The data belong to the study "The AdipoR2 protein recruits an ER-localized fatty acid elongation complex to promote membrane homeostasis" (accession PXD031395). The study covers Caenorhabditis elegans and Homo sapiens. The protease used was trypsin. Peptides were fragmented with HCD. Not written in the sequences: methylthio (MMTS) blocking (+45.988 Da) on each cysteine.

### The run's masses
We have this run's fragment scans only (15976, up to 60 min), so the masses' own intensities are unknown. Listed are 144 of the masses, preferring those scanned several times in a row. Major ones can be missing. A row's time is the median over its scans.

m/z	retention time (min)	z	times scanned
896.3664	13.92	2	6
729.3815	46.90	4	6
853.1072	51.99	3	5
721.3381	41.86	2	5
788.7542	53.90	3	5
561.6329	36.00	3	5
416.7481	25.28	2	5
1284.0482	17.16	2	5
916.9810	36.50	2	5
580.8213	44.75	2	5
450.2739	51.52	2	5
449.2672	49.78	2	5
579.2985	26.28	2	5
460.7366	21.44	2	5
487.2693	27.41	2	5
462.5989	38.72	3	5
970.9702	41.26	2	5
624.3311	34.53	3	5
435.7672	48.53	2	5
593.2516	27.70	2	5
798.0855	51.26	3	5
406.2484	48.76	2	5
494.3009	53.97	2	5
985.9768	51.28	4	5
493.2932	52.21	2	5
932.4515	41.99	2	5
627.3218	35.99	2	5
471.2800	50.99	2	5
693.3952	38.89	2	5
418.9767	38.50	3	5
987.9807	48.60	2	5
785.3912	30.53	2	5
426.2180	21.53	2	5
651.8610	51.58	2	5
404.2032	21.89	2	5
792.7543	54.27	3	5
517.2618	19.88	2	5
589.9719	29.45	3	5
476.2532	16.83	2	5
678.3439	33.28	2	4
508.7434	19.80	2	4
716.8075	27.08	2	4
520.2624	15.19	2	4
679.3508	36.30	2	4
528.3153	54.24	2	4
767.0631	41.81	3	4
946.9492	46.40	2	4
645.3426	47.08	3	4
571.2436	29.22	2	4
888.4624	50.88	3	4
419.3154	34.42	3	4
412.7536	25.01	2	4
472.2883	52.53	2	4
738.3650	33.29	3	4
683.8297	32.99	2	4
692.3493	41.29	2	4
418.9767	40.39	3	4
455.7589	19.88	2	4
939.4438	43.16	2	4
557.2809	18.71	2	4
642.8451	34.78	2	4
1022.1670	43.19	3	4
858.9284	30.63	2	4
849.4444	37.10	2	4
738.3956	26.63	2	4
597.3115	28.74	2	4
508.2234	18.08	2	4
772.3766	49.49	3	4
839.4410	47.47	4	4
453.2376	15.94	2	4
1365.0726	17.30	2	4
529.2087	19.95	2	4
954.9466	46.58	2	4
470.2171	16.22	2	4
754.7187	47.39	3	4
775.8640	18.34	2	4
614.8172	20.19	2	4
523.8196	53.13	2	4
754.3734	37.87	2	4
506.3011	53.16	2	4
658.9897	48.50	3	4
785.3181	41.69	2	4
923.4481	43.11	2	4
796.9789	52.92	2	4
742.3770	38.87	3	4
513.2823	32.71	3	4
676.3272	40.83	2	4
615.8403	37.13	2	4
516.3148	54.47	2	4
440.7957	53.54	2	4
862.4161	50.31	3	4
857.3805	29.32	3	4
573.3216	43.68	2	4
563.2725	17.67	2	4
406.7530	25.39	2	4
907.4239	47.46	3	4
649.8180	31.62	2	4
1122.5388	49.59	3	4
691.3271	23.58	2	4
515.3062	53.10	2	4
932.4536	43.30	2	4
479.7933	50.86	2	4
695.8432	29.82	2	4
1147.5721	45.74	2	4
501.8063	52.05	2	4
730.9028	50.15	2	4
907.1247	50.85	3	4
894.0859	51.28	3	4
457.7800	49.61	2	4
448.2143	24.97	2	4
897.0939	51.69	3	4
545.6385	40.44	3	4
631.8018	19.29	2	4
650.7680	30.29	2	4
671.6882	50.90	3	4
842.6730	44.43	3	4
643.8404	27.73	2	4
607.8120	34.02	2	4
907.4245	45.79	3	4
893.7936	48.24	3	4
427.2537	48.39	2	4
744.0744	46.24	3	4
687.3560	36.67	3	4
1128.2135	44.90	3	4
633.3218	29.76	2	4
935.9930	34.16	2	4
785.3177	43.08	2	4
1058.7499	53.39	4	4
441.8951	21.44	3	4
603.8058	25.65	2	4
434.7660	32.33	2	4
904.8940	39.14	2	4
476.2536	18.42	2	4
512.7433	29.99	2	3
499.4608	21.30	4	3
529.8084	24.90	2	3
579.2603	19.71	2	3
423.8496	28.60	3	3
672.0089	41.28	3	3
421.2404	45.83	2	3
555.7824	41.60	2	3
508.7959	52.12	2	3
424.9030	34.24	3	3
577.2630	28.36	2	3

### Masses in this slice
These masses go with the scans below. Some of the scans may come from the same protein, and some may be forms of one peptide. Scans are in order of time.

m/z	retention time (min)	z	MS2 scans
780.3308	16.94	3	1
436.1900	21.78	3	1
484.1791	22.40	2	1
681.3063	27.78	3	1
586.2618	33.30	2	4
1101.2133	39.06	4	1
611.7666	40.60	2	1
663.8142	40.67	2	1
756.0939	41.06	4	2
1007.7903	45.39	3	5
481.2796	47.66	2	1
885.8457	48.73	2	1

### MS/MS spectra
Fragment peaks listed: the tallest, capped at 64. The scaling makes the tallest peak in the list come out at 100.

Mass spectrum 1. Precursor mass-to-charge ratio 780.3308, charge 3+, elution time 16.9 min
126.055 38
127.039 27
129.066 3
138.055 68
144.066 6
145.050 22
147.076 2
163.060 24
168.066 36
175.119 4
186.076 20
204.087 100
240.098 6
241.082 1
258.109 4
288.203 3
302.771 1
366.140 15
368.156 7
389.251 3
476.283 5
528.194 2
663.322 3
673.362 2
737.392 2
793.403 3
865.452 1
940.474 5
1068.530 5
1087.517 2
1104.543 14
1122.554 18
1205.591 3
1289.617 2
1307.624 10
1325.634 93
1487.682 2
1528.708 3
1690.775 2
Peak annotations: HexNAc fragment = 138.055, HexNAc fragment = 144.066, HexNAc-2H2O = 168.066, y_1 = 175.119, HexNAc-H2O = 186.076, HexNAc = 204.087, b_2-H2O = 240.098, b_2-NH3 = 241.082, b_2 = 258.109, y_2 = 288.203, HexHexNAc = 366.140, b_3-H2O = 368.156, y_3 = 389.251, y_4 = 476.283, Hex2HexNAc = 528.194, Y1 2+ = 663.322, y_6 = 737.392, y_7 = 865.452, Y0 = 1122.554, Y1 = 1325.634, Y2 = 1528.708, Y3 = 1690.775
Candidate sequences:
1. EQQFN(HexNAc2Hex5)STIR (90%)

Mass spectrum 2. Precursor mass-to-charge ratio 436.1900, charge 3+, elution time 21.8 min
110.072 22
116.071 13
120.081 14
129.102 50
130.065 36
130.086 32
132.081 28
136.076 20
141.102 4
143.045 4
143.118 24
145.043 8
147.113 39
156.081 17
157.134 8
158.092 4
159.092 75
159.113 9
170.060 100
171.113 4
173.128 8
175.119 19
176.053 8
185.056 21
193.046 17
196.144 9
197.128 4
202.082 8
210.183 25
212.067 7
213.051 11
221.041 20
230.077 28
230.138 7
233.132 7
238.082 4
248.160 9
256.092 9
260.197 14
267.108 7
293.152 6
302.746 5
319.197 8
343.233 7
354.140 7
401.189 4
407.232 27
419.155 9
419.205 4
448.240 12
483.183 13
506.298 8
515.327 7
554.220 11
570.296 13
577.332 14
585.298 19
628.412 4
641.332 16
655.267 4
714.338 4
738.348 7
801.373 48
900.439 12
Peak annotations: immonium H = 110.072, y_2-NH3 2+ = 116.071, y_1-H2O = 129.102, y_1-NH3 = 130.086, y_1 = 147.113, immonium W = 159.092, y_2 = 248.160, y_5 2+ = 293.152, y_3 = 319.197, int SEH = 354.140, y_7 2+ = 401.189, y_4 = 448.240, int SEHE = 483.183, y_5 = 585.298, y_6 = 714.338, y_7 = 801.373, y_8 = 900.439
Candidate sequences:
1. WCAVSEHEATK (99%)
Source protein: Serotransferrin (TF, P02787)

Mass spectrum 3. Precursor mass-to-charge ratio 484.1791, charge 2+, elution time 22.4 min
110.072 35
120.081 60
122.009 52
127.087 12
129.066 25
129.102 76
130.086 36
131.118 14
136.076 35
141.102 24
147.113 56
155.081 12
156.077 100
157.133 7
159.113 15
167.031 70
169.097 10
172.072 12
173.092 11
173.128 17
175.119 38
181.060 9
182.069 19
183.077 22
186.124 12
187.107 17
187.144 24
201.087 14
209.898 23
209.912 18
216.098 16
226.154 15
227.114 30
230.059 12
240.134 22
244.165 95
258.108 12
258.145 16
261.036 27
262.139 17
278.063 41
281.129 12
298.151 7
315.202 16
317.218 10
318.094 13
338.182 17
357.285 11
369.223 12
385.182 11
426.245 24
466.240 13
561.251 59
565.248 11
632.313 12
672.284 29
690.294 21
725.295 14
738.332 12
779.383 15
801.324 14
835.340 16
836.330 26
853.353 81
Peak annotations: a_1 = 122.009, y_1-H2O = 129.102, y_1-NH3 = 130.086, y_1 = 147.113, y_2-H2O = 226.154, y_2 = 244.165, b_2-NH3 = 261.036, b_2 = 278.063, y_5 2+ = 281.129, y_3 = 315.202, int PCA = 318.094, y_5 = 561.251, y_6-H2O = 672.284, y_6 = 690.294, y_7-NH3 = 801.324
Candidate sequences:
1. CQEPCAPK (99%)
Source protein: Small proline-rich protein 5 (SPRR5, A0A1B0GTR4)

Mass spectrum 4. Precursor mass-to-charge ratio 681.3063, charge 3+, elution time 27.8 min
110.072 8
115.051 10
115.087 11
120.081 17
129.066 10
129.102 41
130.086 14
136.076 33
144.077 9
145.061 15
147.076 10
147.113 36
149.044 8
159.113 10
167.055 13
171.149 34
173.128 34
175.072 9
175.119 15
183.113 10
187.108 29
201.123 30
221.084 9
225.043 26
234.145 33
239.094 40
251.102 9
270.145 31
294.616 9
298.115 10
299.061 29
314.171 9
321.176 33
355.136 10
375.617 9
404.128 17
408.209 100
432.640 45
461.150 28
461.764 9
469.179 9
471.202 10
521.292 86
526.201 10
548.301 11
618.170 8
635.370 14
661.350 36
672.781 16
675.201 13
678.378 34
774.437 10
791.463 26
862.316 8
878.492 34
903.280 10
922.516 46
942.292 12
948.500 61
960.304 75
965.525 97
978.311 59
Peak annotations: int GG = 115.051, y_1-H2O = 129.102, y_1-NH3 = 130.086, b_2 = 145.061, int SS-CO = 147.076, y_1 = 147.113, int VS-CO = 159.113, int SL-CO = 173.128, int SS = 175.072, int SL-H2O = 183.113, int VS = 187.108, int SL = 201.123, y_2 = 234.145, b_5-H2O = 298.115, y_3 = 321.176, b_6-H2O = 355.136, y_4 = 408.209, b_8-H2O = 469.179, y_5 = 521.292, b_9-H2O = 526.201, y_6-NH3 = 661.350, b_10-H2O = 675.201, y_6 = 678.378, y_7-NH3 = 774.437, y_7 = 791.463, y_8 = 878.492, b_14-H2O = 903.280, y_9-NH3 = 948.500, b_15-H2O = 960.304, y_9 = 965.525, b_15 = 978.311
Candidate sequences:
1. SGGGGGGGGCGGGGGVSSLR(cit)ISSSK (40%)
Source protein: Keratin, type I cytoskeletal 10 (KRT10, P13645) (or a close relative), a common contaminant, if the peptide is right

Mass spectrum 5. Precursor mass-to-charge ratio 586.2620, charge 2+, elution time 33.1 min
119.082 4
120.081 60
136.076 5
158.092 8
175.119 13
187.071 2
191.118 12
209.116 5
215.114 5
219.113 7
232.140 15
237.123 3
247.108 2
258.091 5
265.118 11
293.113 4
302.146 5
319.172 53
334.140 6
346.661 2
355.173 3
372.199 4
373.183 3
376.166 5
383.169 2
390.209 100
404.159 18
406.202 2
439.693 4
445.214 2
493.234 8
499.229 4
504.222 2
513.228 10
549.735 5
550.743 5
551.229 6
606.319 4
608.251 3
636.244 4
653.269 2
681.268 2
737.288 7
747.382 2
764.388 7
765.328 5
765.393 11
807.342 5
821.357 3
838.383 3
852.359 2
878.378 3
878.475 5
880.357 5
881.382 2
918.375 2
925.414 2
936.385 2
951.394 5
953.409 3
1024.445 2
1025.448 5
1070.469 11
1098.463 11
Peak annotations: -
Candidate sequences: none found

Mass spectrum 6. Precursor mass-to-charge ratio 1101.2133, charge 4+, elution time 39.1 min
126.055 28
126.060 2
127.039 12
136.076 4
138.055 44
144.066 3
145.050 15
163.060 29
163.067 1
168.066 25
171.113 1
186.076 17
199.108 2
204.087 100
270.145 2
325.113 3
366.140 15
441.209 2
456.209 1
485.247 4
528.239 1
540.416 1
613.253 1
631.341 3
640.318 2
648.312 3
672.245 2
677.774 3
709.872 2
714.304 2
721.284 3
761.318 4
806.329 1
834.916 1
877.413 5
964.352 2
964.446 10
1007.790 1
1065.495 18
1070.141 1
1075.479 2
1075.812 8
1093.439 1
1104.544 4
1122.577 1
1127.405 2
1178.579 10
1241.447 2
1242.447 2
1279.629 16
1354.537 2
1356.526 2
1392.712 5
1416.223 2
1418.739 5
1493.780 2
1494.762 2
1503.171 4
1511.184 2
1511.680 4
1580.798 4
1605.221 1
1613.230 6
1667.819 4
Peak annotations: immonium Y = 136.076, HexNAc fragment = 138.055, HexNAc fragment = 144.066, HexNAc-2H2O = 168.066, a_2 = 171.113, HexNAc-H2O = 186.076, b_2 = 199.108, HexNAc = 204.087, HexHexNAc = 366.140, b_4 = 441.209, y_4 = 485.247, b_5 = 528.239, y_11 2+ = 640.318, y_5 = 648.312, b_7 = 714.304, y_7 = 877.413, b_9 = 964.352, y_8 = 964.446, Y0 3+ = 1007.790, y_9 = 1065.495, Y1 3+ = 1075.479, Y1 3+ M+1 = 1075.812, b_10 = 1127.405, y_10 = 1178.579, b_11 = 1241.447, b_11 M+1 = 1242.447, y_11 = 1279.629, b_12 = 1354.537, y_12 = 1392.712, Y0 2+ = 1511.184, Y0 2+ M+1 = 1511.680, y_14 = 1580.798, y_15 = 1667.819
Candidate sequences:
1. TPQNSADCTYN(HexNAc2Hex6)LSSTLTLTSTQYNSHK selected as M+2 (90%)

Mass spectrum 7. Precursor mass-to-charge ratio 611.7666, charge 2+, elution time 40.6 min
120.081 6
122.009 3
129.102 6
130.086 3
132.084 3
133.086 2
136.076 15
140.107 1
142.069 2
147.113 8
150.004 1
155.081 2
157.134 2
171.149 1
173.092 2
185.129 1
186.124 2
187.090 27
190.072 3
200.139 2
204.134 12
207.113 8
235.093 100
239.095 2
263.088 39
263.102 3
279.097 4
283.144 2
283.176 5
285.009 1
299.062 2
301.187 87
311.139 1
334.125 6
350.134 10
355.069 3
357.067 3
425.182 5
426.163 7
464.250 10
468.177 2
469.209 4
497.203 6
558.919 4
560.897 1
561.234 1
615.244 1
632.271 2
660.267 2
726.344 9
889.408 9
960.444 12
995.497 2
Peak annotations: immonium F = 120.081, a_1 = 122.009, y_1-H2O = 129.102, y_1-NH3 = 130.086, immonium Y = 136.076, y_1 = 147.113, int PG = 155.081, int LA-CO = 157.134, int LA = 185.129, y_2-H2O = 186.124, y_2 = 204.134, a_2 = 235.093, b_2 = 263.088, int DF = 263.102, int YD = 279.097, int FY-CO = 283.144, y_3-H2O = 283.176, y_3 = 301.187, int FY = 311.139, b_3 = 334.125, int AYD = 350.134, int YDF = 426.163, y_4 = 464.250, int AYDF = 497.203, y_6 = 726.344, y_7 = 889.408, y_8 = 960.444
Candidate sequences:
1. CLAYDFYPGK (99%)
Source protein: Zinc-alpha-2-glycoprotein (AZGP1, P25311)

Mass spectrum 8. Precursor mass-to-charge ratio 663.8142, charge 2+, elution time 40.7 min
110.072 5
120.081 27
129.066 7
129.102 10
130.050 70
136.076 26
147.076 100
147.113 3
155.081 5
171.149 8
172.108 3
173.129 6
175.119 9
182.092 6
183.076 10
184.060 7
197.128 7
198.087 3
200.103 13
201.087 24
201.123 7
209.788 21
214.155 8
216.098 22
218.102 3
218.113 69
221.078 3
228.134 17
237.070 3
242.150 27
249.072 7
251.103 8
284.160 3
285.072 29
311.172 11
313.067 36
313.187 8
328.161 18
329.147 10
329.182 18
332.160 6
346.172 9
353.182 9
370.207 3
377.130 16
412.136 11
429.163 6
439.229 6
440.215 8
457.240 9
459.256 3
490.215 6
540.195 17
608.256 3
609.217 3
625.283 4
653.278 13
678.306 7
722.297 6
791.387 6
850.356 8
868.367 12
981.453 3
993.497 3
Peak annotations: y_1-H2O = 129.066, y_1-NH3 = 130.050, immonium Y = 136.076, y_1 = 147.076, int LS-CO = 173.129, int SQ-H2O = 198.087, y_2-H2O = 200.103, y_2-NH3 = 201.087, int LS = 201.123, int QL-CO = 214.155, int SQ = 216.098, y_2 = 218.113, int CV-CO = 221.078, int VQ = 228.134, int QL = 242.150, int CV = 249.072, a_2 = 285.072, int QLS-H2O = 311.172, b_2 = 313.067, int IQA = 313.187, y_3-H2O = 328.161, y_3-NH3 = 329.147, int QLS = 329.182, y_3 = 346.172, int QIQ = 370.207, int CVQ = 377.130, b_3 = 412.136, int QLSQ = 457.240, y_4 = 459.256, int CVQL = 490.215, b_4 = 540.195, a_5 = 625.283, b_5 = 653.278, b_6-H2O = 722.297, b_7-H2O = 850.356, b_7 = 868.367, b_8 = 981.453
Candidate sequences:
1. YCVQLSQIQAQ (99%)
Source protein: Keratin, type I cytoskeletal 10 (KRT10, P13645) (or a close relative), a common contaminant

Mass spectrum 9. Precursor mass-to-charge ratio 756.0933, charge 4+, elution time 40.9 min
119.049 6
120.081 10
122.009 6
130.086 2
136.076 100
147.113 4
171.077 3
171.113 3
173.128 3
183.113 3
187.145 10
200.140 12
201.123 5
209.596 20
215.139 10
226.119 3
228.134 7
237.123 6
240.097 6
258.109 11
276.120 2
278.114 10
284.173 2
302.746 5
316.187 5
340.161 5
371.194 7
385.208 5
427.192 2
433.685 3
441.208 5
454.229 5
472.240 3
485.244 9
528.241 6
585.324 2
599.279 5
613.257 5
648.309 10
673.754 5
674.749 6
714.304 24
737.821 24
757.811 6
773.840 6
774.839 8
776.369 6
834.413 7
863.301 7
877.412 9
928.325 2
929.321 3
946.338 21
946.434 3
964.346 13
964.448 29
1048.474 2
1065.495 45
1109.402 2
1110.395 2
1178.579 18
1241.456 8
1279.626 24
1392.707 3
Peak annotations: y_1-NH3 = 130.086, immonium Y = 136.076, y_1 = 147.113, a_2 = 171.113, int LS-CO = 173.128, int LS-H2O = 183.113, int TL-CO = 187.145, int NL-CO = 200.140, int LS = 201.123, int TL = 215.139, int PQ = 226.119, int NL = 228.134, int SST-H2O = 258.109, int SST = 276.120, int YN = 278.114, y_2 = 284.173, int TLT = 316.187, int PQN = 340.161, int PQNS = 427.192, b_4 = 441.208, y_4 = 485.244, b_5 = 528.241, b_6 = 599.279, int PQNSAD = 613.257, y_5 = 648.309, b_7 = 714.304, y_6 = 776.369, y_15 2+ = 834.413, b_8 = 863.301, y_7 = 877.412, b_9-H2O = 946.338, y_8-H2O = 946.434, b_9 = 964.346, y_8 = 964.448, y_9-NH3 = 1048.474, y_9 = 1065.495, b_10-H2O = 1109.402, b_10-NH3 = 1110.395, y_10 = 1178.579, b_11 = 1241.456, y_11 = 1279.626, y_12 = 1392.707
Candidate sequences:
1. TPQNSADCTYNLSSTLTLTSTQYNSHK (98%)

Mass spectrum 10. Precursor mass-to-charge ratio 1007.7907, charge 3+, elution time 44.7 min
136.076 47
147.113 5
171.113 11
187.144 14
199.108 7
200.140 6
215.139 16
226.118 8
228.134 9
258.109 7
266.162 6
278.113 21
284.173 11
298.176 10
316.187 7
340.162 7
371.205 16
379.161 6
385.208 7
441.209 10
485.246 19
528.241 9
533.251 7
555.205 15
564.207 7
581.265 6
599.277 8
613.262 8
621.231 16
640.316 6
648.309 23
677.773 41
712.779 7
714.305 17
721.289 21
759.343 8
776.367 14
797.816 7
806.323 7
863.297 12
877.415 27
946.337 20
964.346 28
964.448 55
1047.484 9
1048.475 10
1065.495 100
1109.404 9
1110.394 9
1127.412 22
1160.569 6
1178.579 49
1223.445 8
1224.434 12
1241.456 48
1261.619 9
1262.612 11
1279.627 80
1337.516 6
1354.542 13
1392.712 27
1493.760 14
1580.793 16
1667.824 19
Same neutral mass as scan 9, at another charge, but 4 min later. The peaks in common include that scan's y_5, y_6, y_7, y_8, y_9, y_10, y_11 and y_12.
Peak annotations: immonium Y = 136.076, y_1 = 147.113, a_2 = 171.113, int TL-CO = 187.144, b_2 = 199.108, int NL-CO = 200.140, int TL = 215.139, int PQ = 226.118, int NL = 228.134, y_2-H2O = 266.162, int YN = 278.113, y_2 = 284.173, int TLT-H2O = 298.176, int TLT = 316.187, int PQN = 340.162, y_3 = 371.205, int TYN = 379.161, b_4 = 441.209, y_4 = 485.246, b_5 = 528.241, y_9 2+ = 533.251, b_6-H2O = 581.265, b_6 = 599.277, y_11 2+ = 640.316, y_5 = 648.309, b_7 = 714.305, y_6-NH3 = 759.343, y_6 = 776.367, b_8 = 863.297, y_7 = 877.415, b_9-H2O = 946.337, b_9 = 964.346, y_8 = 964.448, y_9-H2O = 1047.484, y_9-NH3 = 1048.475, y_9 = 1065.495, b_10-H2O = 1109.404, b_10-NH3 = 1110.394, b_10 = 1127.412, y_10-H2O = 1160.569, y_10 = 1178.579, b_11-H2O = 1223.445, b_11-NH3 = 1224.434, b_11 = 1241.456, y_11-H2O = 1261.619, y_11-H2O M+1 = 1262.612, y_11 = 1279.627, b_12-NH3 = 1337.516, b_12 = 1354.542, y_12 = 1392.712, y_13 = 1493.760, y_14 = 1580.793, y_15 = 1667.824
Candidate sequences:
1. TPQNSADCTYNLSSTLTLTSTQYNSHK (50%)
2. PTQNSADCTYNLSSTLTLTSTQYNSHK (45%)

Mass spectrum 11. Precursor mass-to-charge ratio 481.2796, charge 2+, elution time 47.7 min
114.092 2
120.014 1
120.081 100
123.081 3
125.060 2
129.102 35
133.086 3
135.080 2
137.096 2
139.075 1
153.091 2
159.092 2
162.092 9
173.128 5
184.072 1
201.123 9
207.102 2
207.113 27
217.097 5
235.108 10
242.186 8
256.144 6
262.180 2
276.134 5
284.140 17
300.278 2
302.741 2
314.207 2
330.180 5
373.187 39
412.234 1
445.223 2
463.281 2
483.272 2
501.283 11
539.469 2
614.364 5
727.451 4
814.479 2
Peak annotations: immonium F = 120.081, immonium W = 159.092, int SL-CO = 173.128, int SL = 201.123, a_2 = 207.113, b_2-H2O = 217.097, b_2 = 235.108, int LK = 242.186, int PW-CO = 256.144, y_2 = 276.134, int PW = 284.140, int SLL = 314.207, b_3-H2O = 330.180, y_3 = 373.187, int KPW = 412.234, y_4-H2O = 483.272, y_4 = 501.283, y_5 = 614.364, y_6 = 727.451, y_7 = 814.479
Candidate sequences:
1. FSLLKPWA (99%)
Source protein: Extracellular glycoprotein lacritin (LACRT, Q9GZZ8)

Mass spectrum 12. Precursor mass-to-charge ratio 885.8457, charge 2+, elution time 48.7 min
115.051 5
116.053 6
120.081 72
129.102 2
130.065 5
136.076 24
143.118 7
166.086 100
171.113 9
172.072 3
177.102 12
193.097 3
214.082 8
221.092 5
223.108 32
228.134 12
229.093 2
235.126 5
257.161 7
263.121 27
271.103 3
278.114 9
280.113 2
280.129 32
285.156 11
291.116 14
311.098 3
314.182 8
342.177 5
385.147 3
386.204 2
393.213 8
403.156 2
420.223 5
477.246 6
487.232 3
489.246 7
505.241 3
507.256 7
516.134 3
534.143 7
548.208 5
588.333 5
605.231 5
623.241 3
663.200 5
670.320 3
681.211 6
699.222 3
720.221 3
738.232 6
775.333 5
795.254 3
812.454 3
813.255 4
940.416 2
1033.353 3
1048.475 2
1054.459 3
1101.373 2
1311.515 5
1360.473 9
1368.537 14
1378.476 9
Peak annotations: int GG = 115.051, immonium F = 120.081, immonium Y = 136.076, int GL-CO = 143.118, y_1 = 166.086, int GL = 171.113, int GGG = 172.072, int GY-CO = 193.097, b_3-H2O = 214.082, int GY = 221.092, y_2 = 223.108, int GGL = 228.134, b_4-H2O = 271.103, int GGY = 278.114, y_3 = 280.129, int GGLG = 285.156, b_6-H2O = 385.147, y_4 = 393.213, b_6 = 403.156, y_6 = 507.256, b_7-H2O = 534.143, y_7 = 670.320, b_8-H2O = 681.211, b_8 = 699.222, b_9-H2O = 738.232, b_10-H2O = 795.254, y_11-H2O = 940.416, y_13-H2O = 1054.459, b_14 = 1101.373, b_17-H2O = 1360.473, y_15 = 1368.537, b_17 = 1378.476
Candidate sequences:
1. GSSGGGCFGGSSGGYGGLGGF (90%)
Source protein: Keratin, type I cytoskeletal 10 (KRT10, P13645) (or a close relative), a common contaminant

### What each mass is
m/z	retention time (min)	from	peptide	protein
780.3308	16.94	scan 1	EQQFN(HexNAc2Hex5)STIR	-
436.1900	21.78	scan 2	WCAVSEHEATK	TF
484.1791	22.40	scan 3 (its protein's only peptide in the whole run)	CQEPCAPK	SPRR5 (rests on one peptide)
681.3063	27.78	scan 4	SGGGGGGGGCGGGGGVSSLR(cit)ISSSK (only a guess)	KRT10 (or a close relative), a contaminant, if the peptide is right
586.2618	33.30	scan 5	not assigned	-
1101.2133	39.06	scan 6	TPQNSADCTYN(HexNAc2Hex6)LSSTLTLTSTQYNSHK selected as M+2	-
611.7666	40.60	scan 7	CLAYDFYPGK	AZGP1
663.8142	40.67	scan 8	YCVQLSQIQAQ	KRT10 (or a close relative), a contaminant
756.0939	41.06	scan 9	TPQNSADCTYNLSSTLTLTSTQYNSHK	-
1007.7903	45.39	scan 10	TPQNSADCTYNLSSTLTLTSTQYNSHK (uncertain)	-
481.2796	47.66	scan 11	FSLLKPWA	LACRT
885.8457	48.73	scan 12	GSSGGGCFGGSSGGYGGLGGF	KRT10 (or a close relative), a contaminant

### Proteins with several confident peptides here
- Scans 8 and 12: 2 peptides of Keratin, type I cytoskeletal 10 (KRT10, P13645), a common contaminant. These scans cover residues 60-80 and 400-410 of its 584 residues. Scan 4 may belong here too.